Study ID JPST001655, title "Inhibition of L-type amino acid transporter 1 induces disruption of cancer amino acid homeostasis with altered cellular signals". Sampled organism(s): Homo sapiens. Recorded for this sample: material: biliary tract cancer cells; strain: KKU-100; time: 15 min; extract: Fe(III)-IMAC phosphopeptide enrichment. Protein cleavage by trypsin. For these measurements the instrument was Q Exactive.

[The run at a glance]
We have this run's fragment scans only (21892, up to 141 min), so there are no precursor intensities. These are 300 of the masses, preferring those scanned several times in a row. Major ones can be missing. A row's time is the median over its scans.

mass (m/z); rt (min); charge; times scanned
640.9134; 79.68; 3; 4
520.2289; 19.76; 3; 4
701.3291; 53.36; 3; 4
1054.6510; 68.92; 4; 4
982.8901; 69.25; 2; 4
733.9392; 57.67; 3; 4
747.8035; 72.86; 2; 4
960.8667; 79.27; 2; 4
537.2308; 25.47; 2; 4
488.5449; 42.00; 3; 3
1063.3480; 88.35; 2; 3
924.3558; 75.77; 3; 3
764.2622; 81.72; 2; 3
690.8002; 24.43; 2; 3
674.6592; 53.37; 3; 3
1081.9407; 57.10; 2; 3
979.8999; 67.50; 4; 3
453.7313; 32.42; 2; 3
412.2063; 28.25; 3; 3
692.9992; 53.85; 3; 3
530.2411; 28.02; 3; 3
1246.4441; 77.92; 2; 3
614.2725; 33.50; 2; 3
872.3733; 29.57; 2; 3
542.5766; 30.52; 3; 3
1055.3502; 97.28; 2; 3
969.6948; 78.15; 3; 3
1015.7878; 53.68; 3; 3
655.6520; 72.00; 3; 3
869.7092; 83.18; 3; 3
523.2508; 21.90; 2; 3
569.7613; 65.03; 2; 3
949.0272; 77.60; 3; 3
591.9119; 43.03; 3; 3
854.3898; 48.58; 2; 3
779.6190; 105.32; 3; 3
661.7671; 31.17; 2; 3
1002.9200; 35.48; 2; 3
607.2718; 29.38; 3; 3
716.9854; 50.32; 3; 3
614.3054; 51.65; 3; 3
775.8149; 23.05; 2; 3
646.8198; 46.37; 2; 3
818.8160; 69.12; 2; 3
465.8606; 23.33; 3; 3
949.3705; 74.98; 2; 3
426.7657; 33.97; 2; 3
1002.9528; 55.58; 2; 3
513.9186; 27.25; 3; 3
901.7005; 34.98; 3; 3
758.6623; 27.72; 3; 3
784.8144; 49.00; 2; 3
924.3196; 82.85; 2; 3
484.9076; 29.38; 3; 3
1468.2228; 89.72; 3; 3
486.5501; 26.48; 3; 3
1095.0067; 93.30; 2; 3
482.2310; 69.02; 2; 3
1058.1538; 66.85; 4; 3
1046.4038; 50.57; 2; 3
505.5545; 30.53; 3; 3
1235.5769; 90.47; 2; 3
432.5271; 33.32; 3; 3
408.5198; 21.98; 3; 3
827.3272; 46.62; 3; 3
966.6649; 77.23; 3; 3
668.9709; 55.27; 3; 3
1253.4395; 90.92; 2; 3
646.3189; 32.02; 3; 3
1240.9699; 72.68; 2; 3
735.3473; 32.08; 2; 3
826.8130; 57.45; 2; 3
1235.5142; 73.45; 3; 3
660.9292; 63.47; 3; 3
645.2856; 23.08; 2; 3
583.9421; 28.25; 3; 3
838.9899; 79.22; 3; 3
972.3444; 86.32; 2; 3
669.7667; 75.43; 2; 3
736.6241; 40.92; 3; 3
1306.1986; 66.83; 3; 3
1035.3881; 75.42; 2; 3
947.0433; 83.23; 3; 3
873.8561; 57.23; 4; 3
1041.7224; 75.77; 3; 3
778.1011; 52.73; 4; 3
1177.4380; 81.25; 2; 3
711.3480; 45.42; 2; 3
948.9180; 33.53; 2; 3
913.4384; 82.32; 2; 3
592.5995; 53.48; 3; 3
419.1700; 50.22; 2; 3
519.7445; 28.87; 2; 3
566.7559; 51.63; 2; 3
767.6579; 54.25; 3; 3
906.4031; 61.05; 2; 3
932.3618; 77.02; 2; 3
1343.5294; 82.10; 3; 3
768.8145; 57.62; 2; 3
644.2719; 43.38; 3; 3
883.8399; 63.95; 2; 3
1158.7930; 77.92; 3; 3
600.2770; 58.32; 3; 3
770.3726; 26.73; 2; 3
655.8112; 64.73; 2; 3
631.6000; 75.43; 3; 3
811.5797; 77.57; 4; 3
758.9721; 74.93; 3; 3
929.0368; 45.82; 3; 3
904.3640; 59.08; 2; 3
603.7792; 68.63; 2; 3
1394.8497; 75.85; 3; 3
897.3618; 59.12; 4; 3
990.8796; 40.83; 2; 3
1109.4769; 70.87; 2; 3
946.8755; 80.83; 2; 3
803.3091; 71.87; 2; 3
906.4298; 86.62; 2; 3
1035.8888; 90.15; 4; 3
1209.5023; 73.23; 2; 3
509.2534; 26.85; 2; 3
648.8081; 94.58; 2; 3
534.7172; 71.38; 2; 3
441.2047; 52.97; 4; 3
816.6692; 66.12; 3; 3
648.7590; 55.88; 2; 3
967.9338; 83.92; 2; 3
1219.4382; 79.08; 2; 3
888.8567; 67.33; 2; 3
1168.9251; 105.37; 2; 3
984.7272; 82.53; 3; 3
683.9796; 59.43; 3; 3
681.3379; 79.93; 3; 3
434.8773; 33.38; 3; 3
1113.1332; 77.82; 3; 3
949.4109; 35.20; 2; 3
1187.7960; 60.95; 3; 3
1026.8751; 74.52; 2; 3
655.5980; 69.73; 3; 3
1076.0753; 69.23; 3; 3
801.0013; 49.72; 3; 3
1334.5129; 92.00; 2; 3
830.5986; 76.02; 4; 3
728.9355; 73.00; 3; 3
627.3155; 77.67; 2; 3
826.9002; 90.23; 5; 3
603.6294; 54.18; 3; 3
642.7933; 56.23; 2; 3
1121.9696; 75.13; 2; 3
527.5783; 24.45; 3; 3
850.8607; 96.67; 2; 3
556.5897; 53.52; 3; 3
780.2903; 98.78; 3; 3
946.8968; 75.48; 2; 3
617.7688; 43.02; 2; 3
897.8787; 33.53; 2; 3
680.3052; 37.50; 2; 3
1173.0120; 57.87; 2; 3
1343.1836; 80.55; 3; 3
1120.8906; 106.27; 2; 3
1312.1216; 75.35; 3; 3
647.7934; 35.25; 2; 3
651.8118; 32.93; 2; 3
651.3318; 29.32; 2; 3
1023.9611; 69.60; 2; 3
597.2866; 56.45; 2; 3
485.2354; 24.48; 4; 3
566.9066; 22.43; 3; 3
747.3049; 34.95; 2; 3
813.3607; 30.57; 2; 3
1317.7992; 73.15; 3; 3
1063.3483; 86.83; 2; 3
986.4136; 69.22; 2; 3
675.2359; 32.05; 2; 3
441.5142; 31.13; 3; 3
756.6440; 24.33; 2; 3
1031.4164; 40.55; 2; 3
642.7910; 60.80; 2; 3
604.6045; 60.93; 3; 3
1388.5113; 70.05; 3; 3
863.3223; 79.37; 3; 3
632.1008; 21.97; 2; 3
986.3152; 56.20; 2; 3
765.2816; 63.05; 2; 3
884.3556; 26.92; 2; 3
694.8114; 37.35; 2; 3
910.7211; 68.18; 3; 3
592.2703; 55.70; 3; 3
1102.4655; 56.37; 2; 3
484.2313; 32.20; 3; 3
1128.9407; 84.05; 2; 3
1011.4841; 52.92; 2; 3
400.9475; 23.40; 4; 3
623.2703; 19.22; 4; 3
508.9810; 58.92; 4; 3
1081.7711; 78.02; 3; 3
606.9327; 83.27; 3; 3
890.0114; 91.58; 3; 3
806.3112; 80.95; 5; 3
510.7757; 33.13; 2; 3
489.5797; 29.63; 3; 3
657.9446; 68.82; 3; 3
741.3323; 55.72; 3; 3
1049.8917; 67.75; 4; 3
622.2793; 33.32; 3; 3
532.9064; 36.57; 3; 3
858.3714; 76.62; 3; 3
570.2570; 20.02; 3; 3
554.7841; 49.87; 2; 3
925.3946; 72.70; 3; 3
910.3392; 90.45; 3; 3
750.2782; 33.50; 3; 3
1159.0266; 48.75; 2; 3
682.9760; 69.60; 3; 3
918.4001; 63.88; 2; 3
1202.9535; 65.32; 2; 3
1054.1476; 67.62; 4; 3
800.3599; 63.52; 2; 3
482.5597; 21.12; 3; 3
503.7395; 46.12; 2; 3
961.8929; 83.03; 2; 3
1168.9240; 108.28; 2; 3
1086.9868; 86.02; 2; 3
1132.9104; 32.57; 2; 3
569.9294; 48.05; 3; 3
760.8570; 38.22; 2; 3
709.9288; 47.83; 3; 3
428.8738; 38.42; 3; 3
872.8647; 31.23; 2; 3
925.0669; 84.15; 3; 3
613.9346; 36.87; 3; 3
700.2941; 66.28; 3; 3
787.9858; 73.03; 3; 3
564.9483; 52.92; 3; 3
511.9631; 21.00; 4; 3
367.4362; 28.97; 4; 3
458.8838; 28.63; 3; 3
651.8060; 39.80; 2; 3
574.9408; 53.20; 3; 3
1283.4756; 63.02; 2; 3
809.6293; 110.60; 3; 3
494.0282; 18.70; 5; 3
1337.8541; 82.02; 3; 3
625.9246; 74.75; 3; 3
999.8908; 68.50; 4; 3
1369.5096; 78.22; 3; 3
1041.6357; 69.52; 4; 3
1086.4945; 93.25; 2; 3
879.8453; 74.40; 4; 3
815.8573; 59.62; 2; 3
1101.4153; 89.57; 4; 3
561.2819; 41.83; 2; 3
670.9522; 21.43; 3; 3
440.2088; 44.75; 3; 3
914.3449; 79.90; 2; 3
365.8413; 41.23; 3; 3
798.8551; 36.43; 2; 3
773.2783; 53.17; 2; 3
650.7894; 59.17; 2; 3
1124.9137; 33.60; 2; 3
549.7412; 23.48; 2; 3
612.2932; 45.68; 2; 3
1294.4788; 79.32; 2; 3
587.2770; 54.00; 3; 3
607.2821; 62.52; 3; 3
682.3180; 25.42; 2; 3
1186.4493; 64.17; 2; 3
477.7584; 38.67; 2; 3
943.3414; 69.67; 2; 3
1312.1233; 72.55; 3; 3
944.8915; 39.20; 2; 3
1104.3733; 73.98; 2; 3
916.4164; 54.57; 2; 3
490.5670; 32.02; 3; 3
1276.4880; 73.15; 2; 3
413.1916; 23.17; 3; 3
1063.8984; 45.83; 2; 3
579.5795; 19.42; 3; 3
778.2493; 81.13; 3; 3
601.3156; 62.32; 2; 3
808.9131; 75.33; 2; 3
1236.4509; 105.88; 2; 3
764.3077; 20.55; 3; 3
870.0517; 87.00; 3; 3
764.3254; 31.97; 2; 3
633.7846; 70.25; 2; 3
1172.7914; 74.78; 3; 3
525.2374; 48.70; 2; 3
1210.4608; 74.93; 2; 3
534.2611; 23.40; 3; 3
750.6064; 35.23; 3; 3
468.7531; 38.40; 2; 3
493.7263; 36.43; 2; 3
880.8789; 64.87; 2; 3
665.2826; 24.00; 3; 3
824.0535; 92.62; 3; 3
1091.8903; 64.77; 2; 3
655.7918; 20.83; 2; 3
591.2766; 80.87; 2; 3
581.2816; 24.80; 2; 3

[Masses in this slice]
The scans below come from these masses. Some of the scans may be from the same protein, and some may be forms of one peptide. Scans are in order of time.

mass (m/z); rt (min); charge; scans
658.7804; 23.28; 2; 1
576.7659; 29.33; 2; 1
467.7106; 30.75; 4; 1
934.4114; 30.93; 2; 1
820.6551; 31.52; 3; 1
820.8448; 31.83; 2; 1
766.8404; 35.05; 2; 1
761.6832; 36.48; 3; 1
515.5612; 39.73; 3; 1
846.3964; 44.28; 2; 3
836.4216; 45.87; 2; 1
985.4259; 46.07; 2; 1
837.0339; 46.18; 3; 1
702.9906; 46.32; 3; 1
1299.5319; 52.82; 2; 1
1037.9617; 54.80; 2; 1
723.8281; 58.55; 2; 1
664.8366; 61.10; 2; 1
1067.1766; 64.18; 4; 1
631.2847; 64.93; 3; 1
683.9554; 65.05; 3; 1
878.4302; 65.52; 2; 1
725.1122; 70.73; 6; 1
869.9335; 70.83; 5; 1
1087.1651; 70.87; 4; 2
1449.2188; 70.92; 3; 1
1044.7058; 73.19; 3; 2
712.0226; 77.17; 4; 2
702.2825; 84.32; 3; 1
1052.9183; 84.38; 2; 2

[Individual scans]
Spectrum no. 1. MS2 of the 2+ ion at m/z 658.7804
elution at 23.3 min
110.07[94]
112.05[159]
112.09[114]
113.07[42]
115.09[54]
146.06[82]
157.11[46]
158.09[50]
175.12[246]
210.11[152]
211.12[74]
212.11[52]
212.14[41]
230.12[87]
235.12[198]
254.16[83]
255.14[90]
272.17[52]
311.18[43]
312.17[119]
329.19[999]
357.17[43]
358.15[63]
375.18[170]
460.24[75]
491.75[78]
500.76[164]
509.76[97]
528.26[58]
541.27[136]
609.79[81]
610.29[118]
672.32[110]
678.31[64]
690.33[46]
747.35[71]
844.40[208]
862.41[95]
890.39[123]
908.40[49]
Ions assigned: no assignments
Sequences that fit: none found

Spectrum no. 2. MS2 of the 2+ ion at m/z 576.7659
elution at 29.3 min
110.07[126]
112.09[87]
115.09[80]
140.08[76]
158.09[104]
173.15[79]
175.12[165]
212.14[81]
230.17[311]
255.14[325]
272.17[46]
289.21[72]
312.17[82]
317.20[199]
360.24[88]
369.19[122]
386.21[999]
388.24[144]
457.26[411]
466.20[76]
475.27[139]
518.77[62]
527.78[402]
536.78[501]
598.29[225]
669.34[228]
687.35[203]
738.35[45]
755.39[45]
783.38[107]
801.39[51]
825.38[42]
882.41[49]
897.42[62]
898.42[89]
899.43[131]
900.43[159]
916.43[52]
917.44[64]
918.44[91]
Ions assigned: {"immonium R-NH3": 112.09, "y1-NH3": 158.09, "y1": 175.12, "tag ion": 230.17, "y2-NH3": 255.14, "y2": 272.17, "a1": 289.21, "y3-NH3": 312.17, "b1": 317.20, "a2": 360.24, "y4-NH3": 369.19, "y4": 386.21, "b2": 388.24, "b3-H3PO4": 457.26, "precursor-H3PO4²⁺": 527.78, "y6": 598.29, "b5-H3PO4": 669.34, "y8-H3PO4": 738.35, "b7-H3PO4": 783.38}
Sequences that fit:
1. (+229.16)-SAS(+79.97)PDGGPR - 99%
From: GRB10-interacting GYF protein 1 (GIGYF1, O75420)

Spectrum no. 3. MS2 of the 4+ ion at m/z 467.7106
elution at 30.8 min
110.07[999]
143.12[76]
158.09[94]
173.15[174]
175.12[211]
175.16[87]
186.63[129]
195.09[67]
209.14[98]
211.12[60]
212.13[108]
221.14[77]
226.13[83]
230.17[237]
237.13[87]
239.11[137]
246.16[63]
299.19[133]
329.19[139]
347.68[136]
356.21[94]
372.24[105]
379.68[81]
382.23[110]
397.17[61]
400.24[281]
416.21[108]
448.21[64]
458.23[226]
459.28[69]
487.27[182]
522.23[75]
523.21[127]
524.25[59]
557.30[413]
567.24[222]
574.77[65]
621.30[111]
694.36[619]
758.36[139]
Ions assigned: {"immonium H": 110.07, "y1-NH3": 158.09, "y1": 175.12, "int HV-CO": 209.14, "int TH-CO": 211.12, "tag ion": 230.17, "int HV": 237.13, "int TH": 239.11, "y2": 246.16, "y3-CH4SO": 329.19, "y6-CH4SO²⁺": 347.68, "y6²⁺": 379.68, "b1": 397.17, "b2-H3PO4": 400.24, "y7-CH4SO²⁺": 416.21, "y7²⁺": 448.21, "y4-CH4SO": 458.23, "b3-H3PO4": 487.27, "y4": 522.23, "y5-CH4SO": 557.30, "b3-H2O": 567.24, "y5": 621.30, "y6-CH4SO": 694.36, "y6": 758.36}
Sequences that fit:
1. (+229.16)-S(+79.97)TSATDTHHVEM(+15.99)AR - 95%
From: Branched-chain alpha-ketoacid dehydrogenase kinase (BCKDK, O14874)

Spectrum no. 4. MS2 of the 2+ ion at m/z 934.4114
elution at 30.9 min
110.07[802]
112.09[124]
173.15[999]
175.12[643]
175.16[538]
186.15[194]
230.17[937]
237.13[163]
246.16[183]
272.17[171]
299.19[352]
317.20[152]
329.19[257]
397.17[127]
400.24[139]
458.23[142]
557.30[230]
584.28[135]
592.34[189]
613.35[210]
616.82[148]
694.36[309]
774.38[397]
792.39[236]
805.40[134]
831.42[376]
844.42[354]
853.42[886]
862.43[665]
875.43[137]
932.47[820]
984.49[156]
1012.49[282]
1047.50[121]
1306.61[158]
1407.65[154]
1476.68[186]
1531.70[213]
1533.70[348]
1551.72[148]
Same neutral mass as scan 3, at another charge and at about the same time. Recurring here: scan 3's b1, y1 and y2.
Ions assigned: {"immonium H": 110.07, "immonium R-NH3": 112.09, "y1": 175.12, "tag ion": 230.17, "y2": 246.16, "y3-CH4SO": 329.19, "b1": 397.17, "b2-H3PO4": 400.24, "y4-CH4SO": 458.23, "y5-CH4SO": 557.30, "y6-CH4SO": 694.36, "b6-H3PO4": 774.38, "y7-CH4SO": 831.42, "b7-H3PO4": 875.43, "y8-CH4SO": 932.47, "b8-H3PO4": 1012.49, "y9-CH4SO": 1047.50, "y12-CH4SO": 1306.61, "y13-CH4SO": 1407.65}
Sequences that fit:
1. (+229.16)-S(+79.97)TSATDTHHVEM(+15.99)AR - 55%
2. (+229.16)-STSATDT(+79.97)HHVEM(+15.99)AR - 30%
3. (+229.16)-ST(+79.97)SATDTHHVEM(+15.99)AR - 5%
4. (+229.16)-STS(+79.97)ATDTHHVEM(+15.99)AR - 5%
Same sequence; the site is what is uncertain.
From: Branched-chain alpha-ketoacid dehydrogenase kinase (BCKDK, O14874)

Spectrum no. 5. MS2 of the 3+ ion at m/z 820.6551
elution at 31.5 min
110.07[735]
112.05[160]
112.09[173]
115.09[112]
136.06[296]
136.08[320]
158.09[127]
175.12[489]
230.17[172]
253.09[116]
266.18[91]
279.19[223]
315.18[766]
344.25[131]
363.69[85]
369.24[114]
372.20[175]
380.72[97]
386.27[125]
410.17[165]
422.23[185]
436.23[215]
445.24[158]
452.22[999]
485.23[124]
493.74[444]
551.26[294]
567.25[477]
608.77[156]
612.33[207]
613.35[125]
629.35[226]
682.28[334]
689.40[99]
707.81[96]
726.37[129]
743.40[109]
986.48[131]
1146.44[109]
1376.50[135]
Ions assigned: {"immonium H": 110.07, "immonium R-NH3": 112.09, "immonium Y": 136.08, "y1-NH3": 158.09, "y1": 175.12, "tag ion": 230.17, "int HD": 253.09, "b3²⁺": 315.18, "b4-NH3²⁺": 363.69, "b4²⁺": 372.20, "b1": 386.27, "y7²⁺": 410.17, "b5²⁺": 436.23, "y4": 452.22, "b6-NH3²⁺": 485.23, "b6²⁺": 493.74, "b7²⁺": 551.26, "y5": 567.25, "b8²⁺": 608.77, "b3-NH3": 612.33, "b3": 629.35, "y6": 682.28, "b10-H3PO4²⁺": 707.81, "b4-NH3": 726.37, "b4": 743.40, "b6": 986.48, "y10-H3PO4": 1146.44, "y12-H3PO4": 1376.50}
Sequences that fit:
1. (+229.16)-RQDNQN(+0.98)DDS(+79.97)EEHDDGGYR - 90%
From: tRNA:m(4)X modification enzyme TRM13 homolog (TRMT13, Q9NUP7)

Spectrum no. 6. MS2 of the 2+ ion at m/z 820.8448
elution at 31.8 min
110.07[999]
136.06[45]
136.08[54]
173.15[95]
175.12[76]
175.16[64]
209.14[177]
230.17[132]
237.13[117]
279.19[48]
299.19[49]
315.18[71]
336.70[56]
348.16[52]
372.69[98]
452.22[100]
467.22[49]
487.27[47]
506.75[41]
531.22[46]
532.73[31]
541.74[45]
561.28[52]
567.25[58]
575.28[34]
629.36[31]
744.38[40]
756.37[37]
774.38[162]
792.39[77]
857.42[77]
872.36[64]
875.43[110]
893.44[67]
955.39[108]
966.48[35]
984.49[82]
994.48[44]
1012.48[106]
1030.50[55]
Ions assigned: {"immonium H": 110.07, "int HV-CO": 209.14, "tag ion": 230.17, "int HV": 237.13, "y4-CH4SO": 467.22, "b3-H3PO4": 487.27, "b8-H3PO4²⁺": 506.75, "y4": 531.22, "b3-H2O": 567.25, "b9-H3PO4²⁺": 575.28, "b6-H3PO4": 774.38, "b6": 872.36, "b7-H3PO4": 875.43, "b7-H2O": 955.39, "b8-H3PO4": 1012.48}
Sequences that fit:
1. (+229.16)-S(+79.97)TSATDTHHVEM(+15.99) - 70%
2. (+229.16)-STS(+79.97)ATDTHHVEM(+15.99) - 10%
Same sequence; the site is what is uncertain.
From: Branched-chain alpha-ketoacid dehydrogenase kinase (BCKDK, O14874), if the peptide is right

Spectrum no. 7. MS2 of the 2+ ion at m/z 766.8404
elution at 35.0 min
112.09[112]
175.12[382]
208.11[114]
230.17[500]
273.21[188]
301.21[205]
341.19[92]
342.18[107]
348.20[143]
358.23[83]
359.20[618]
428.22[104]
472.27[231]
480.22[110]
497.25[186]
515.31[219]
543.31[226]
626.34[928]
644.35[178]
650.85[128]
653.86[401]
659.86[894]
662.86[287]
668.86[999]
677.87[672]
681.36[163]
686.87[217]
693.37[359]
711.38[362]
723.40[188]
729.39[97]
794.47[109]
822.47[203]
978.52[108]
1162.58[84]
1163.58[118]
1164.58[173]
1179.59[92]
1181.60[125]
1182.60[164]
Ions assigned: {"immonium R-NH3": 112.09, "y1": 175.12, "tag ion": 230.17, "a1": 273.21, "b1": 301.21, "y3-H2O": 341.19, "y3-NH3": 342.18, "b2": 358.23, "y3": 359.20, "y4-H3PO4": 428.22, "b4": 472.27, "a5": 515.31, "b5": 543.31, "b6-H3PO4": 626.34, "y7-H3PO4": 711.38, "b7-H3PO4": 723.40, "b8-H3PO4": 822.47}
Sequences that fit:
1. (+229.16)-AGGGAT(+79.97)PVSS(+79.97)PSR - 95%
From: Microtubule cross-linking factor 1 (MTCL1, Q9Y4B5)

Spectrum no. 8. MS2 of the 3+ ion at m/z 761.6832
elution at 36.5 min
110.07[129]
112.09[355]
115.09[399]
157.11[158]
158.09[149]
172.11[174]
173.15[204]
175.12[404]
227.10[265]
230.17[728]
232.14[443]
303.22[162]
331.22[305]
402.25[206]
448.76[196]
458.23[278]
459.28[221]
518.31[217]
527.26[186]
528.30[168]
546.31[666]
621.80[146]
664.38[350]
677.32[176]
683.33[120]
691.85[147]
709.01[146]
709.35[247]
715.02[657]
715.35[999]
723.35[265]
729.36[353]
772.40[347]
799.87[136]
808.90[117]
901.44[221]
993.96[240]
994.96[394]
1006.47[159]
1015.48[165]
Ions assigned: {"immonium R-NH3": 112.09, "y1-H2O": 157.11, "y1-NH3": 158.09, "y1": 175.12, "tag ion": 230.17, "y2": 232.14, "a1": 303.22, "b1": 331.22, "b2": 402.25, "y4": 458.23, "b3": 459.28, "a4": 518.31, "y5-H3PO4": 527.26, "b4-H2O": 528.30, "b4": 546.31, "b6": 772.40, "b7": 901.44}
Sequences that fit:
1. (+229.16)-TAGSPEEC(+57.02)GEVRRS(+79.97)PEGR - 99%
From: Transmembrane protein 200B (TMEM200B, Q69YZ2)

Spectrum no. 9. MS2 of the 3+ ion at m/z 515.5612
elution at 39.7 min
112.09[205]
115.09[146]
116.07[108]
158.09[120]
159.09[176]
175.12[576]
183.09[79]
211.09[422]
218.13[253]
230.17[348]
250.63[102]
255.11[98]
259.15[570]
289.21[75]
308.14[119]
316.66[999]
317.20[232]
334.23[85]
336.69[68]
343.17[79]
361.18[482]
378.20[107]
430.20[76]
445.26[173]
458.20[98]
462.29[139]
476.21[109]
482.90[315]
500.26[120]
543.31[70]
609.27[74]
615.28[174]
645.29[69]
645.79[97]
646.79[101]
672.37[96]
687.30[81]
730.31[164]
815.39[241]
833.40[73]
Ions assigned: {"immonium R-NH3": 112.09, "y1-NH3": 158.09, "immonium W": 159.09, "y1": 175.12, "tag ion": 230.17, "y4-NH3²⁺": 250.63, "y4²⁺": 259.15, "a1": 289.21, "y5-NH3²⁺": 308.14, "y5²⁺": 316.66, "b1": 317.20, "y3-H2O": 343.17, "y3": 361.18, "b2": 445.26, "int DRGE": 458.20, "precursor-H3PO4³⁺": 482.90, "y4-NH3": 500.26, "y5-NH3": 615.28, "y6-NH3": 730.31, "b5-H3PO4": 815.39}
Sequences that fit:
1. (+229.16)-SQS(+79.97)WDDRGER - 98%
From: GRB10-interacting GYF protein 1 (GIGYF1, O75420)

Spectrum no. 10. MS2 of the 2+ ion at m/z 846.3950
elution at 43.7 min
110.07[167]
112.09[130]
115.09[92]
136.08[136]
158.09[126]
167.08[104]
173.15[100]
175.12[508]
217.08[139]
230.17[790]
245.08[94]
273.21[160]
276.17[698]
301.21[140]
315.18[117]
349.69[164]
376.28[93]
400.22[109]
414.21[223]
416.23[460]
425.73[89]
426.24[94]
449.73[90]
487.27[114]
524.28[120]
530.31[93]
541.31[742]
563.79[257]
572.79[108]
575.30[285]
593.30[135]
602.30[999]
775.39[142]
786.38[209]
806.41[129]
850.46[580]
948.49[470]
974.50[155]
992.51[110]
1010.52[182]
Ions assigned: {"immonium R-NH3": 112.09, "y1-NH3": 158.09, "y1": 175.12, "tag ion": 230.17, "a1": 273.21, "b1": 301.21, "b2": 416.23, "b3": 487.27, "y5-NH3": 524.28, "y5": 541.31, "b4": 602.30, "b6": 786.38, "y10-H3PO4": 992.51}
Sequences that fit:
1. (+229.16)-ADADPSPTS(+79.97)PPTAR - 80%
2. (+229.16)-ADADPSPT(+79.97)SPPTAR - 10%
Same sequence; the site is what is uncertain.
From: Uridine-cytidine kinase-like 1 (UCKL1, Q9NWZ5)

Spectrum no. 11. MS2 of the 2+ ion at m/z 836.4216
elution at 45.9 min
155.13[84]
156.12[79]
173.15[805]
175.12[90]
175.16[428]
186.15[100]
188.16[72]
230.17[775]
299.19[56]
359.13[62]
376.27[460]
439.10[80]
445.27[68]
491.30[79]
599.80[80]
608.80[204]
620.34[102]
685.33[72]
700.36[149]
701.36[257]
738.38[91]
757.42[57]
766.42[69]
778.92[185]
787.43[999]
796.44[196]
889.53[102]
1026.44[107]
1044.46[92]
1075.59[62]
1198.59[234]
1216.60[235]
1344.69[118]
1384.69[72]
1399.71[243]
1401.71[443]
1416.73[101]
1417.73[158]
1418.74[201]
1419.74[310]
Ions assigned: {"tag ion": 230.17, "y1": 376.27, "y5²⁺": 445.27, "y2": 491.30, "b8-H3PO4²⁺": 599.80, "y3": 620.34, "b4-H3PO4": 685.33, "precursor-H3PO4²⁺": 787.43, "y5": 889.53, "b8-H3PO4": 1198.59}
Sequences that fit:
1. (+229.16)-S(+79.97)QEELREDK(+229.16) - 98%
From: Afadin (AFDN, P55196)

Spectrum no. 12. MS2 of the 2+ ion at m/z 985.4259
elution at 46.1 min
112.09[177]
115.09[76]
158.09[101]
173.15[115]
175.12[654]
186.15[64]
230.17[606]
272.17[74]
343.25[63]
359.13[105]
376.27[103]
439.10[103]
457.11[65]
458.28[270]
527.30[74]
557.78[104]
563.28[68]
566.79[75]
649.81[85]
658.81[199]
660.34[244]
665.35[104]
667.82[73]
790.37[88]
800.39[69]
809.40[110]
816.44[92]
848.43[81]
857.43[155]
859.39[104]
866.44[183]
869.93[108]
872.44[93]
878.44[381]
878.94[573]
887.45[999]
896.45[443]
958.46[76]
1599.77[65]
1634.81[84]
Ions assigned: {"immonium R-NH3": 112.09, "y1-NH3": 158.09, "y1": 175.12, "tag ion": 230.17, "b1": 343.25, "b2": 458.28, "b3-H2O": 527.30, "y5": 563.28, "b4": 660.34, "y8-H3PO4": 790.37, "b5": 816.44}
Sequences that fit:
1. (+229.16)-LDSDRVS(+79.97)SAS(+79.97)STAER - 50%
2. (+229.16)-LDSDRVS(+79.97)S(+79.97)ASSTAER - 30%
3. (+229.16)-LDSDRVS(+79.97)SASS(+79.97)TAER - 5%
Same sequence; the site is what is uncertain.
From: Afadin (AFDN, P55196)

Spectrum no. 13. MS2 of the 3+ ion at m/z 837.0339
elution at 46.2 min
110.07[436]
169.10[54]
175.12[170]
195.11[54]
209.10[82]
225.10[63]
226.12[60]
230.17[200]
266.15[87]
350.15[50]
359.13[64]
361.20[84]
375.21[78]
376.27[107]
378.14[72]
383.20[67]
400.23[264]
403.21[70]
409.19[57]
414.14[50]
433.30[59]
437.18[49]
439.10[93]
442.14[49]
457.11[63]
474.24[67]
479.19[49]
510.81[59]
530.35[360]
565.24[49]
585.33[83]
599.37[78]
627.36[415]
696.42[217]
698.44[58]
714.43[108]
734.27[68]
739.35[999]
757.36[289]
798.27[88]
Ions assigned: {"immonium H": 110.07, "tag ion": 230.17, "int PPA": 266.15, "y1": 376.27, "b3-CH4SO": 378.14, "int PPAH": 403.21, "a3": 414.14, "y2": 433.30, "b3": 442.14, "int PPAHA": 474.24, "b4-CH4SO": 479.19, "y3": 530.35, "y10-H3PO4²⁺": 585.33, "y4-H3PO4": 599.37, "y5-H3PO4": 696.42, "b7-H2O": 798.27}
Sequences that fit:
1. (+42.01)-M(+15.99)DHTEGSPAEEPPAHAPS(+79.97)PGK(+229.16) - 85%
From: Recombining binding protein suppressor of hairless (RBPJ, Q06330)

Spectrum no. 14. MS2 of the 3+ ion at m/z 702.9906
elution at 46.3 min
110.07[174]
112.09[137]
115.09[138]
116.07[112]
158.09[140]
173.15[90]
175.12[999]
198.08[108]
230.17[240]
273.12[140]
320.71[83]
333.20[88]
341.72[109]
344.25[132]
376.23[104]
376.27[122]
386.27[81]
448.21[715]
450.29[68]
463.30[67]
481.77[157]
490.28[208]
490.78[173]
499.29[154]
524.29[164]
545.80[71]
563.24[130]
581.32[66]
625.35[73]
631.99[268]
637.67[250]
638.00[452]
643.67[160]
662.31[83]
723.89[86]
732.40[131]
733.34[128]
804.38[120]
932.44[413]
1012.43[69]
Ions assigned: {"immonium R-NH3": 112.09, "y1-NH3": 158.09, "y1": 175.12, "tag ion": 230.17, "y2-NH3": 273.12, "b4-H3PO4²⁺": 341.72, "b1": 386.27, "y4": 448.21, "y5": 563.24, "y6": 662.31, "y7": 733.34, "y8": 804.38, "y10": 932.44}
Sequences that fit:
1. (+229.16)-RAS(+79.97)RS(+79.97)LDGAAAVDSADR - 99%
From: Protein 4.1 (EPB41, P11171)

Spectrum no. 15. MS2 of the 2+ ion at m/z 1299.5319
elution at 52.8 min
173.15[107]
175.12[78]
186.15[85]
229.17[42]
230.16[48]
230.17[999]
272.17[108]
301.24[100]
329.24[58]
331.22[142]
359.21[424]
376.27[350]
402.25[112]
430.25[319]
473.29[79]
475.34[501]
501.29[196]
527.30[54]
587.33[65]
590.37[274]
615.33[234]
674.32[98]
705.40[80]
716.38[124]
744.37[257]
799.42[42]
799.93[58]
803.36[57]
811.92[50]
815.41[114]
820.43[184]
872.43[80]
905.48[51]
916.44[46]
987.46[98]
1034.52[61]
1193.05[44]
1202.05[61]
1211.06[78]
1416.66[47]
Ions assigned: {"tag ion": 230.17, "a1": 331.22, "b1": 359.21, "y1": 376.27, "a2": 402.25, "b2": 430.25, "a3": 473.29, "y2": 475.34, "b3": 501.29, "a4": 587.33, "y3": 590.37, "b4": 615.33, "y4": 705.40, "a5": 716.38, "b5": 744.37, "b6": 815.41, "b7": 872.43, "y6": 905.48, "b8": 987.46, "y7": 1034.52}
Sequences that fit:
1. (+229.16)-EAANEAGDS(+79.97)S(+79.97)QDEAEDDVK(+229.16) - 99%
From: DNA-directed RNA polymerase III subunit RPC5 (POLR3E, Q9NVU0)

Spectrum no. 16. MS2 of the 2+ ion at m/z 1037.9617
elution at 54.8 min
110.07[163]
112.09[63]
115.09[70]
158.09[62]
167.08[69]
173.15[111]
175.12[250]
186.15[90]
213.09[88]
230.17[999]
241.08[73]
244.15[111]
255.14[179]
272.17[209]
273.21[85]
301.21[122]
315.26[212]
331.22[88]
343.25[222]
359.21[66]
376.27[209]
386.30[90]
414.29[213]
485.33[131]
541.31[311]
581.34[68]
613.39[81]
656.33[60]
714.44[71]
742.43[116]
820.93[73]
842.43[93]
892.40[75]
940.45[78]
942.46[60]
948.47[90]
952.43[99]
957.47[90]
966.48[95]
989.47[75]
Ions assigned: {"immonium R-NH3": 112.09, "y1-NH3": 158.09, "y1": 175.12, "tag ion": 230.17, "y2-NH3": 255.14, "y2": 272.17, "a1": 315.26, "b1": 343.25, "a2": 386.30, "b2": 414.29, "b3": 485.33, "y5-CH4SO": 541.31, "b4": 613.39, "y6-CH4SO": 656.33, "a5": 714.44, "b5": 742.43, "b6-NH3": 892.40}
Sequences that fit:
1. (+229.16)-LAAQES(+79.97)SETEDM(+15.99)SVPR - 30%
2. (+229.16)-LAAQESS(+79.97)ETEDM(+15.99)SVPR - 25%
3. (+229.16)-LAAQESSETEDM(+15.99)S(+79.97)VPR - 15%
4. (+229.16)-LAAQESSET(+79.97)EDM(+15.99)SVPR - 15%
Same sequence; the site is what is uncertain.
From: WASH complex subunit 2A (WASHC2A, Q641Q2)

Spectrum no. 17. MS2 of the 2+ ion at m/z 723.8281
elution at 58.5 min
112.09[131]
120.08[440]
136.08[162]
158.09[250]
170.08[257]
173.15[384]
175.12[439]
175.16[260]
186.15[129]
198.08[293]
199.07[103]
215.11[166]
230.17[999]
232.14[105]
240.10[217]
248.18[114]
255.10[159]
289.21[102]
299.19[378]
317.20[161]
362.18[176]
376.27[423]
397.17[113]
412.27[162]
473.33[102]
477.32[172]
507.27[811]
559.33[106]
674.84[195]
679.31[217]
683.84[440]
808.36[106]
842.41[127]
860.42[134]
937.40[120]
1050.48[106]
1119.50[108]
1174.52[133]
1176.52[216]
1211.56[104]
Ions assigned: {"immonium R-NH3": 112.09, "immonium F": 120.08, "y1-NH3": 158.09, "y1": 175.12, "y2-NH3": 215.11, "tag ion": 230.17, "y2": 232.14, "y3-NH3": 362.18, "b1": 397.17, "b2-H3PO4": 412.27, "y5": 507.27, "precursor-H3PO4²⁺": 674.84, "y7": 679.31, "y8": 808.36, "b6-H3PO4": 842.41, "y9": 937.40, "y10": 1050.48}
Sequences that fit:
1. (+229.16)-S(+79.97)IEEGDGAFGR - 99%
From: GRB10-interacting GYF protein 1 (GIGYF1, O75420)

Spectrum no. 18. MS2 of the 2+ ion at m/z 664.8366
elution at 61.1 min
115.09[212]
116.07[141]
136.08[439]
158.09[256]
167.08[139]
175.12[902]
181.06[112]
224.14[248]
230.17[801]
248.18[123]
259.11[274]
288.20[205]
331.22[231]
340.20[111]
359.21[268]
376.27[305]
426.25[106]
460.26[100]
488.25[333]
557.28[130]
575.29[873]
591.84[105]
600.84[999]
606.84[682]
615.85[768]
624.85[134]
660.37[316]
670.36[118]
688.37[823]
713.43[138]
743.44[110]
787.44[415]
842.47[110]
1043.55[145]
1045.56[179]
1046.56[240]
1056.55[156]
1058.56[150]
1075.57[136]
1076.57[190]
Ions assigned: {"y1-NH3": 158.09, "y1": 175.12, "tag ion": 230.17, "y2": 288.20, "a1": 331.22, "b1": 359.21, "a2": 460.26, "b2": 488.25, "b3-H2O": 557.28, "b3": 575.29, "precursor-H3PO4²⁺": 615.85, "a4": 660.37, "b4-H2O": 670.36, "b4": 688.37, "y7-H3PO4": 743.44, "b5": 787.44}
Sequences that fit:
1. (+229.16)-EESIVSS(+79.97)LR - 80%
2. (+229.16)-EESIVS(+79.97)SLR - 20%
Same sequence; the site is what is uncertain.
From: ADP-ribosylation factor GTPase-activating protein 3 (ARFGAP3, Q9NP61)

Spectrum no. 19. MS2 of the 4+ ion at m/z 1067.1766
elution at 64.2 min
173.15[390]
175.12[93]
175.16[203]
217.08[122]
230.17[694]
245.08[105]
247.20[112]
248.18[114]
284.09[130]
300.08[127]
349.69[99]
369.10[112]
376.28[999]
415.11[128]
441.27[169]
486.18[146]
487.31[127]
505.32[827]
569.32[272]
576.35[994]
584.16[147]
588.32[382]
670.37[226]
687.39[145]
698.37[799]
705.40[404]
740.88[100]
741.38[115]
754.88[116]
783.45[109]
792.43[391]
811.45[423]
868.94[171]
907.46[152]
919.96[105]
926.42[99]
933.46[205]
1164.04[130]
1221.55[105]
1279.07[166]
Ions assigned: {"tag ion": 230.17, "y1": 376.28, "b3-CH4SO": 441.27, "y2-H2O": 487.31, "y2": 505.32, "b4-CH4SO": 569.32, "y3": 576.35, "y4-H2O": 687.39, "b5-CH4SO": 698.37, "y4": 705.40, "y5": 792.43, "b6-CH4SO": 811.45, "y6": 907.46}
Sequences that fit:
1. (+229.16)-M(+15.99)AGQEIPEEGREVEEFS(+79.97)EDDDEDDS(+79.97)DDSEAEK(+229.16) - 60%
From: WW domain-binding protein 11 (WBP11, Q9Y2W2), if the peptide is right

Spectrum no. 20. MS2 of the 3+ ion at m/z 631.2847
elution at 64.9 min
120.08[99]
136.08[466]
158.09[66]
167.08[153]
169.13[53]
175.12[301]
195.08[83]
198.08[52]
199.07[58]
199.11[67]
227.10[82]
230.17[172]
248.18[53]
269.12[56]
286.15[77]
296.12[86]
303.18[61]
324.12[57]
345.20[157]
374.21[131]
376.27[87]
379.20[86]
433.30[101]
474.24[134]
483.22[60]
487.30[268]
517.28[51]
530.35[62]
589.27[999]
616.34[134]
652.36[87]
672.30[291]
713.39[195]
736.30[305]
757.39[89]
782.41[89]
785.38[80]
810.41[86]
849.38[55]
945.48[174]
Ions assigned: {"immonium Y": 136.08, "y1-NH3": 158.09, "y1": 175.12, "int PE-CO": 199.11, "int PE": 227.10, "tag ion": 230.17, "y2-NH3": 286.15, "y2": 303.18, "b1": 345.20, "y3": 374.21, "b2": 474.24, "y4": 487.30, "b3": 589.27, "y5": 616.34, "b4-CH4SO": 672.30, "y6": 713.39, "b4": 736.30, "y7-H3PO4": 782.41, "b5-CH4SO": 785.38, "b5": 849.38, "y8-H3PO4": 945.48}
Sequences that fit:
1. (+229.16)-DEDM(+15.99)LYS(+79.97)PELAQR - 99%
From: WW domain-binding protein 11 (WBP11, Q9Y2W2)

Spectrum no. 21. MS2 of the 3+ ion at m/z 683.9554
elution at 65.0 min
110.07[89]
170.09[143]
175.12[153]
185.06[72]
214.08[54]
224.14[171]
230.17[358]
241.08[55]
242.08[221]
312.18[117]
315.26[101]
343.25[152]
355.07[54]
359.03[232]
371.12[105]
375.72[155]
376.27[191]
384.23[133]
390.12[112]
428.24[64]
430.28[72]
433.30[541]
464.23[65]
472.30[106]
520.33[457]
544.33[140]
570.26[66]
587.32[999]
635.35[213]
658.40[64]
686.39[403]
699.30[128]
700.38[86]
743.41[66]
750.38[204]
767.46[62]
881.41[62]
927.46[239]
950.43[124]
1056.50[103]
Ions assigned: {"immonium H": 110.07, "y1": 175.12, "tag ion": 230.17, "y2": 312.18, "a1": 315.26, "b1": 343.25, "b2": 430.28, "b3": 544.33, "y4": 570.26, "y5": 699.30, "b5-H3PO4": 700.38, "y7-H3PO4": 881.41}
Sequences that fit:
1. (+229.16)-LSNSS(+79.97)LC(+57.02)S(+79.97)IEEEHR - 60%
2. (+229.16)-LSNS(+79.97)SLC(+57.02)S(+79.97)IEEEHR - 40%
Same sequence; the site is what is uncertain.
From: Ral GTPase-activating protein subunit alpha-2 (RALGAPA2, Q2PPJ7)

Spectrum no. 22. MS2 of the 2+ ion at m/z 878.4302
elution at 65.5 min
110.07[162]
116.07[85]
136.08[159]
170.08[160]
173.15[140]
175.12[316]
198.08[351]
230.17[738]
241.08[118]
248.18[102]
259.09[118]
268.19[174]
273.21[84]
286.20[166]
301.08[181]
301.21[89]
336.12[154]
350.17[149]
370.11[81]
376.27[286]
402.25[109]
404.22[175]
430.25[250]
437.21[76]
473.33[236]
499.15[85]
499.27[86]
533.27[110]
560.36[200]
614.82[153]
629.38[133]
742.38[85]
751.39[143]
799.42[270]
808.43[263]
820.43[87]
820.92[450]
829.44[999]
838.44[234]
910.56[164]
Ions assigned: {"y1": 175.12, "tag ion": 230.17, "a1": 273.21, "b1": 301.21, "a2": 402.25, "y4": 404.22, "b2": 430.25, "b3-H3PO4": 499.27, "y5": 533.27, "y11-H3PO4²⁺": 614.82, "b12-H3PO4²⁺": 742.38, "precursor-H3PO4²⁺": 829.44}
Sequences that fit:
1. (+229.16)-AES(+79.97)VERLEEAASR - 99%
From: Tubulin-specific chaperone C (TBCC, Q15814)

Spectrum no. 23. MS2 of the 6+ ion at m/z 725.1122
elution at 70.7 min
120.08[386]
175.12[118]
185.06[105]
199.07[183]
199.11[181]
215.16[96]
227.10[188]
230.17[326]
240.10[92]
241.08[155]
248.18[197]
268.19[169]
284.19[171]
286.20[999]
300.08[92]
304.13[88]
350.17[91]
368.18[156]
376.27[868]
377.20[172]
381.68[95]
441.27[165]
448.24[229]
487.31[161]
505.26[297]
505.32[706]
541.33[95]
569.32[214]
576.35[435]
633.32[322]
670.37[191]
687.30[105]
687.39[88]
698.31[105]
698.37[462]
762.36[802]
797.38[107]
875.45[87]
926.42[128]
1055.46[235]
Ions assigned: {"immonium F": 120.08, "int PE-CO": 199.11, "int PE": 227.10, "tag ion": 230.17, "y1": 376.27, "b1": 377.20, "b3-CH4SO": 441.27, "b2": 448.24, "y2-H2O": 487.31, "b3": 505.26, "y2": 505.32, "b4-CH4SO": 569.32, "y3": 576.35, "b4": 633.32, "y4-H2O": 687.39, "int PEEGRE": 698.31, "b5-CH4SO": 698.37, "b5": 762.36, "b6": 875.45}
Sequences that fit:
1. (+229.16)-M(+15.99)AGQEIPEEGREVEEFS(+79.97)EDDDEDDS(+79.97)DDS(+79.97)EAEK(+229.16) - 60%
From: WW domain-binding protein 11 (WBP11, Q9Y2W2), if the peptide is right

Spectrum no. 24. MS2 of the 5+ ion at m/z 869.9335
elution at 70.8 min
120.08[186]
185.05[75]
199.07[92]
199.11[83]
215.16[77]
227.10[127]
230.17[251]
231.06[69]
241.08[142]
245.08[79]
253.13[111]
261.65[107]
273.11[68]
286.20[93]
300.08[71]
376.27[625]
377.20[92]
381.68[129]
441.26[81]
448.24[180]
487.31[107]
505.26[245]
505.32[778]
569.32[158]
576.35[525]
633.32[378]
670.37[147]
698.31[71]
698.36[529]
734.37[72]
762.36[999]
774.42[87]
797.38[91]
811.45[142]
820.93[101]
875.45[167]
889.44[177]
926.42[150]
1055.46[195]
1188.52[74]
Ions assigned: {"immonium F": 120.08, "int PE-CO": 199.11, "int PE": 227.10, "tag ion": 230.17, "int DD": 231.06, "int ED": 245.08, "y1": 376.27, "b1": 377.20, "b3-CH4SO": 441.26, "b2": 448.24, "y2-H2O": 487.31, "b3": 505.26, "y2": 505.32, "b4-CH4SO": 569.32, "y3": 576.35, "b4": 633.32, "int PEEGRE": 698.31, "b5-CH4SO": 698.36, "a5": 734.37, "b5": 762.36, "y5-H3PO4": 774.42, "b6-CH4SO": 811.45, "b6": 875.45, "y6-H3PO4": 889.44}
Sequences that fit:
1. (+229.16)-M(+15.99)AGQEIPEEGREVEEFS(+79.97)EDDDEDDS(+79.97)DDS(+79.97)EAEK(+229.16) - 65%
From: WW domain-binding protein 11 (WBP11, Q9Y2W2), if the peptide is right

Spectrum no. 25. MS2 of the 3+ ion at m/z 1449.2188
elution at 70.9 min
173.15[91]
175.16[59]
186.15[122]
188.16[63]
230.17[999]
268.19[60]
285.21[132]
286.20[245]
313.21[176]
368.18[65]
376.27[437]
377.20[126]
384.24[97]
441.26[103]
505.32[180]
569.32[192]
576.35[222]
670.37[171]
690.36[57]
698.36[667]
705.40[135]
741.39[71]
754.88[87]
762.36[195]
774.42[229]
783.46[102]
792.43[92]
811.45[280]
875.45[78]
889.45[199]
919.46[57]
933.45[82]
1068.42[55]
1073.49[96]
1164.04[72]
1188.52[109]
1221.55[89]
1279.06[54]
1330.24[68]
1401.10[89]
Ions assigned: {"tag ion": 230.17, "y1": 376.27, "b1": 377.20, "b2-CH4SO": 384.24, "b3-CH4SO": 441.26, "y2": 505.32, "b4-CH4SO": 569.32, "y3": 576.35, "b5-CH4SO": 698.36, "y4": 705.40, "b5": 762.36, "y5-H3PO4": 774.42, "b6-CH4SO": 811.45, "b6": 875.45, "y6-H3PO4": 889.45, "b17-H3PO4²⁺": 1073.49}
Sequences that fit:
1. (+229.16)-M(+15.99)AGQEIPEEGREVEEFS(+79.97)EDDDEDDS(+79.97)DDS(+79.97)EAEK(+229.16) - 70%
From: WW domain-binding protein 11 (WBP11, Q9Y2W2), if the peptide is right

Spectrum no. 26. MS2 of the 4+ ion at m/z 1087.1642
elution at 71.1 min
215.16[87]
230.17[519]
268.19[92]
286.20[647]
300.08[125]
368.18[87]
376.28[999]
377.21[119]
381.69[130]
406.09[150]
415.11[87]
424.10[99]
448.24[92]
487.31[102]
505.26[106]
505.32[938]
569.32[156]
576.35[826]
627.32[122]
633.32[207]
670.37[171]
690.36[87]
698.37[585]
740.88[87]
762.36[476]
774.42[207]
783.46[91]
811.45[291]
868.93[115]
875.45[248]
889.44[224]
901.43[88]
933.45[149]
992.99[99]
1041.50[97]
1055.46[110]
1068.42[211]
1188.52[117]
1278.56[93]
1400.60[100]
Ions assigned: {"tag ion": 230.17, "y1": 376.28, "b1": 377.21, "b2": 448.24, "y2-H2O": 487.31, "b3": 505.26, "y2": 505.32, "b4-CH4SO": 569.32, "y3": 576.35, "b4": 633.32, "b5-CH4SO": 698.37, "b5": 762.36, "y5-H3PO4": 774.42, "b6-CH4SO": 811.45, "b6": 875.45, "y6-H3PO4": 889.44}
Sequences that fit:
1. (+229.16)-M(+15.99)AGQEIPEEGREVEEFS(+79.97)EDDDEDDS(+79.97)DDS(+79.97)EAEK(+229.16) - 65%
From: WW domain-binding protein 11 (WBP11, Q9Y2W2), if the peptide is right

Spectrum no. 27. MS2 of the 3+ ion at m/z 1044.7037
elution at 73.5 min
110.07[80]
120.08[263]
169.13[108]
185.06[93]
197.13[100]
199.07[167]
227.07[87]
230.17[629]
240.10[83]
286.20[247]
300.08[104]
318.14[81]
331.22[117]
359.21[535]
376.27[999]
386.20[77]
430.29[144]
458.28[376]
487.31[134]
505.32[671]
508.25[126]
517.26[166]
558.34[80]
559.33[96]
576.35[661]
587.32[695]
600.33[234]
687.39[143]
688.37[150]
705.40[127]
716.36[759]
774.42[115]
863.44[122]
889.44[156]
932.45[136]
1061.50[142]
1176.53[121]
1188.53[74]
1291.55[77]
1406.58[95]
Ions assigned: {"immonium F": 120.08, "tag ion": 230.17, "a1": 331.22, "b1": 359.21, "y1": 376.27, "a2": 430.29, "b2": 458.28, "y2-H2O": 487.31, "y2": 505.32, "y3-H2O": 558.34, "a3": 559.33, "y3": 576.35, "b3": 587.32, "y4-H2O": 687.39, "y4-NH3": 688.37, "y4": 705.40, "b4": 716.36, "y5-H3PO4": 774.42, "b5": 863.44, "y6-H3PO4": 889.44, "b6-H3PO4": 932.45, "b7-H3PO4": 1061.50, "b8-H3PO4": 1176.53, "b9-H3PO4": 1291.55, "b10-H3PO4": 1406.58}
Sequences that fit:
1. (+229.16)-EVEEFS(+79.97)EDDDEDDS(+79.97)DDS(+79.97)EAEK(+229.16) - 98%
From: WW domain-binding protein 11 (WBP11, Q9Y2W2)

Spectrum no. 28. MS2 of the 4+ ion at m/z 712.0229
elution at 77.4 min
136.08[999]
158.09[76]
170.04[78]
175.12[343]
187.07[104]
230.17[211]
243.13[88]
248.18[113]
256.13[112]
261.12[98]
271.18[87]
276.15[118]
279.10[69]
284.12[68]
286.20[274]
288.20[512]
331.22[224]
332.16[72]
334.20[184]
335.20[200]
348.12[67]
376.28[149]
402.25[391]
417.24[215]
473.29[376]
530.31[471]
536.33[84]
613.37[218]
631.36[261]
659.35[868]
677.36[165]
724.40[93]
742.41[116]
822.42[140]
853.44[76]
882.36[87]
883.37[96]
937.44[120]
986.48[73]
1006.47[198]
Ions assigned: no assignments
Sequences that fit: unassigned

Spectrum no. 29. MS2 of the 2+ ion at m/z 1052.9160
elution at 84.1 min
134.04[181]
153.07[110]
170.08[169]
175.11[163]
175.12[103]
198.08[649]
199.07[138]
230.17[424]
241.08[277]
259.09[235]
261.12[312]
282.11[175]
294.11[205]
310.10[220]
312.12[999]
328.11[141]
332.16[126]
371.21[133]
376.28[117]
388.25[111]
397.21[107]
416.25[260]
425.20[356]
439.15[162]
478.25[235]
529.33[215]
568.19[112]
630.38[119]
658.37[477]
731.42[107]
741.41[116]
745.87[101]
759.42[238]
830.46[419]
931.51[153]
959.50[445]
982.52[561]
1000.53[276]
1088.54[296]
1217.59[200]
Ions assigned: {"y1": 134.04, "tag ion": 230.17, "a1": 388.25, "b1": 416.25, "b2": 529.33, "a3": 630.38, "b3": 658.37, "a4": 731.42, "b4-H2O": 741.41, "b4": 759.42, "b5": 830.46, "a6": 931.51, "b6": 959.50, "b7": 1088.54, "b8": 1217.59}
Sequences that fit:
1. (+229.16)-WLETAEEEES(+79.97)EEEAD - 99%
From: Eukaryotic translation initiation factor 4 gamma 2 (EIF4G2, P78344)

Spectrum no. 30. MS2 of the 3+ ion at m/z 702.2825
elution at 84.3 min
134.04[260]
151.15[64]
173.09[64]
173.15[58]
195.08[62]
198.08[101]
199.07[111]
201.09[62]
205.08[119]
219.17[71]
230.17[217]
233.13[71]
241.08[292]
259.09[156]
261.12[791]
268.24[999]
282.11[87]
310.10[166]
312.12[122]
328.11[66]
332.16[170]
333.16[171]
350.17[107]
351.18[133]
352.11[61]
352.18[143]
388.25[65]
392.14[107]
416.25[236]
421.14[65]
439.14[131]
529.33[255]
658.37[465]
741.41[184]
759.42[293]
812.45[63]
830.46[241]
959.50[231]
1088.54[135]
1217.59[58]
Same neutral mass as scan 29, at another charge and at about the same time. Recurring here: that scan's b2, b3, b4, b5, b6, b7, b8 and y1.
Ions assigned: {"y1": 134.04, "y2": 205.08, "tag ion": 230.17, "a1": 388.25, "b1": 416.25, "b2": 529.33, "b3": 658.37, "b4-H2O": 741.41, "b4": 759.42, "b5-H2O": 812.45, "b5": 830.46, "b6": 959.50, "b7": 1088.54, "b8": 1217.59}
Sequences that fit:
1. (+229.16)-WLETAEEEES(+79.97)EEEAD - 99%
From: Eukaryotic translation initiation factor 4 gamma 2 (EIF4G2, P78344)

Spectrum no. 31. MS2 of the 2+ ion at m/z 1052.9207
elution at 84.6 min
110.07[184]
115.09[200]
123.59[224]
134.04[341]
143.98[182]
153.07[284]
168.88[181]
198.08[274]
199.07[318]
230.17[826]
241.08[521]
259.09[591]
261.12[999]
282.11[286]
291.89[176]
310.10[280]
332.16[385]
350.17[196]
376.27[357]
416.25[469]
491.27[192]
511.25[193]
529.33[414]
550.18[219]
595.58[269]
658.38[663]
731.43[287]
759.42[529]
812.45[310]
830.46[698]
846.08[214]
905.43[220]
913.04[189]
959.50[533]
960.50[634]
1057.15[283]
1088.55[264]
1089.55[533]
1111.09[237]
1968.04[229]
The same neutral mass as scan 30, in a different charge state and at about the same time. Recurring here: scan 30's b1, b2, b3, b4, b5, b6, b7 and y1.
Ions assigned: {"y1": 134.04, "tag ion": 230.17, "b1": 416.25, "b2": 529.33, "b3": 658.38, "a4": 731.43, "b4": 759.42, "b5-H2O": 812.45, "b5": 830.46, "b6": 959.50, "b6 iso1": 960.50, "b7": 1088.55}
Sequences that fit:
1. (+229.16)-WLETAEEEES(+79.97)EEEAD - 99%
From: Eukaryotic translation initiation factor 4 gamma 2 (EIF4G2, P78344)

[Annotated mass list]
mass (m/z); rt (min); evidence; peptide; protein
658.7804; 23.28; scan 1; not assigned; -
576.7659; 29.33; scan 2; (+229.16)-SAS(+79.97)PDGGPR; GIGYF1
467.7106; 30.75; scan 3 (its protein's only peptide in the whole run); (+229.16)-S(+79.97)TSATDTHHVEM(+15.99)AR; BCKDK (rests on one peptide)
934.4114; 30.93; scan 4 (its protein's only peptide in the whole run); (+229.16)-S(+79.97)TSATDTHHVEM(+15.99)AR (site uncertain); BCKDK (rests on one peptide)
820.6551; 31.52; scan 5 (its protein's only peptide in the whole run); (+229.16)-RQDNQN(+0.98)DDS(+79.97)EEHDDGGYR; TRMT13 (rests on one peptide)
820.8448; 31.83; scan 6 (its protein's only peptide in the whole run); (+229.16)-S(+79.97)TSATDTHHVEM(+15.99) (uncertain); BCKDK, if the peptide is right (rests on one peptide)
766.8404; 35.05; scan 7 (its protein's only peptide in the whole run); (+229.16)-AGGGAT(+79.97)PVSS(+79.97)PSR; MTCL1 (rests on one peptide)
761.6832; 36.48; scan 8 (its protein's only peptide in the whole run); (+229.16)-TAGSPEEC(+57.02)GEVRRS(+79.97)PEGR; TMEM200B (rests on one peptide)
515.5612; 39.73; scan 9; (+229.16)-SQS(+79.97)WDDRGER; GIGYF1
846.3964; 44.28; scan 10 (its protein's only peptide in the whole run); (+229.16)-ADADPSPTS(+79.97)PPTAR (site uncertain); UCKL1 (rests on one peptide)
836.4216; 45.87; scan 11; (+229.16)-S(+79.97)QEELREDK(+229.16); AFDN
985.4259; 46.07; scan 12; (+229.16)-LDSDRVS(+79.97)SAS(+79.97)STAER (site uncertain); AFDN
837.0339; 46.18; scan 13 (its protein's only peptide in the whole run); (+42.01)-M(+15.99)DHTEGSPAEEPPAHAPS(+79.97)PGK(+229.16); RBPJ (rests on one peptide)
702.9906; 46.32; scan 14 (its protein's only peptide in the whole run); (+229.16)-RAS(+79.97)RS(+79.97)LDGAAAVDSADR; EPB41 (rests on one peptide)
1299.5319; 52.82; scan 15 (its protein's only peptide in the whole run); (+229.16)-EAANEAGDS(+79.97)S(+79.97)QDEAEDDVK(+229.16); POLR3E (rests on one peptide)
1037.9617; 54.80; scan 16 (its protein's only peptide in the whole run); (+229.16)-LAAQES(+79.97)SETEDM(+15.99)SVPR (site uncertain); WASHC2A (rests on one peptide)
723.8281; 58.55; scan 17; (+229.16)-S(+79.97)IEEGDGAFGR; GIGYF1
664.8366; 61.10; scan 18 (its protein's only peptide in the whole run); (+229.16)-EESIVSS(+79.97)LR (site uncertain); ARFGAP3 (rests on one peptide)
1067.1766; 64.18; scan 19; (+229.16)-M(+15.99)AGQEIPEEGREVEEFS(+79.97)EDDDEDDS(+79.97)DDSEAEK(+229.16) (uncertain); WBP11, if the peptide is right
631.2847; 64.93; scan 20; (+229.16)-DEDM(+15.99)LYS(+79.97)PELAQR; WBP11
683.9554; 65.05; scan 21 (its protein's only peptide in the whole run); (+229.16)-LSNSS(+79.97)LC(+57.02)S(+79.97)IEEEHR (site uncertain); RALGAPA2 (rests on one peptide)
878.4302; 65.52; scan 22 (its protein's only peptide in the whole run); (+229.16)-AES(+79.97)VERLEEAASR; TBCC (rests on one peptide)
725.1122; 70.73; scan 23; (+229.16)-M(+15.99)AGQEIPEEGREVEEFS(+79.97)EDDDEDDS(+79.97)DDS(+79.97)EAEK(+229.16) (uncertain); WBP11, if the peptide is right
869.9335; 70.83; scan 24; (+229.16)-M(+15.99)AGQEIPEEGREVEEFS(+79.97)EDDDEDDS(+79.97)DDS(+79.97)EAEK(+229.16) (uncertain); WBP11, if the peptide is right
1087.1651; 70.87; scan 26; (+229.16)-M(+15.99)AGQEIPEEGREVEEFS(+79.97)EDDDEDDS(+79.97)DDS(+79.97)EAEK(+229.16) (uncertain); WBP11, if the peptide is right
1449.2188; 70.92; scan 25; (+229.16)-M(+15.99)AGQEIPEEGREVEEFS(+79.97)EDDDEDDS(+79.97)DDS(+79.97)EAEK(+229.16) (uncertain); WBP11, if the peptide is right
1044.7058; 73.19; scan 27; (+229.16)-EVEEFS(+79.97)EDDDEDDS(+79.97)DDS(+79.97)EAEK(+229.16); WBP11
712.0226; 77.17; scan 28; not assigned; -
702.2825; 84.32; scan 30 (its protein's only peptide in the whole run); (+229.16)-WLETAEEEES(+79.97)EEEAD; EIF4G2 (rests on one peptide)
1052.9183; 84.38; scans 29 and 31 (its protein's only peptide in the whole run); (+229.16)-WLETAEEEES(+79.97)EEEAD; EIF4G2 (rests on one peptide)

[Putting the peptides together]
- Scans 2, 9 and 17: 3 peptides of GRB10-interacting GYF protein 1 (GIGYF1, O75420). These scans cover residues 137-147, 155-164 and 228-236 of its 1035 residues.
- Scans 11 and 12: 2 peptides of Afadin (AFDN, P55196). These scans cover residues 555-569 and 1275-1283 of its 1824 residues.
- Scans 20 and 27: 2 peptides of WW domain-binding protein 11 (WBP11, Q9Y2W2). These scans cover residues 231-243 and 348-368 of its 641 residues. Scans 19, 23, 24, 25 and 26 may belong here too.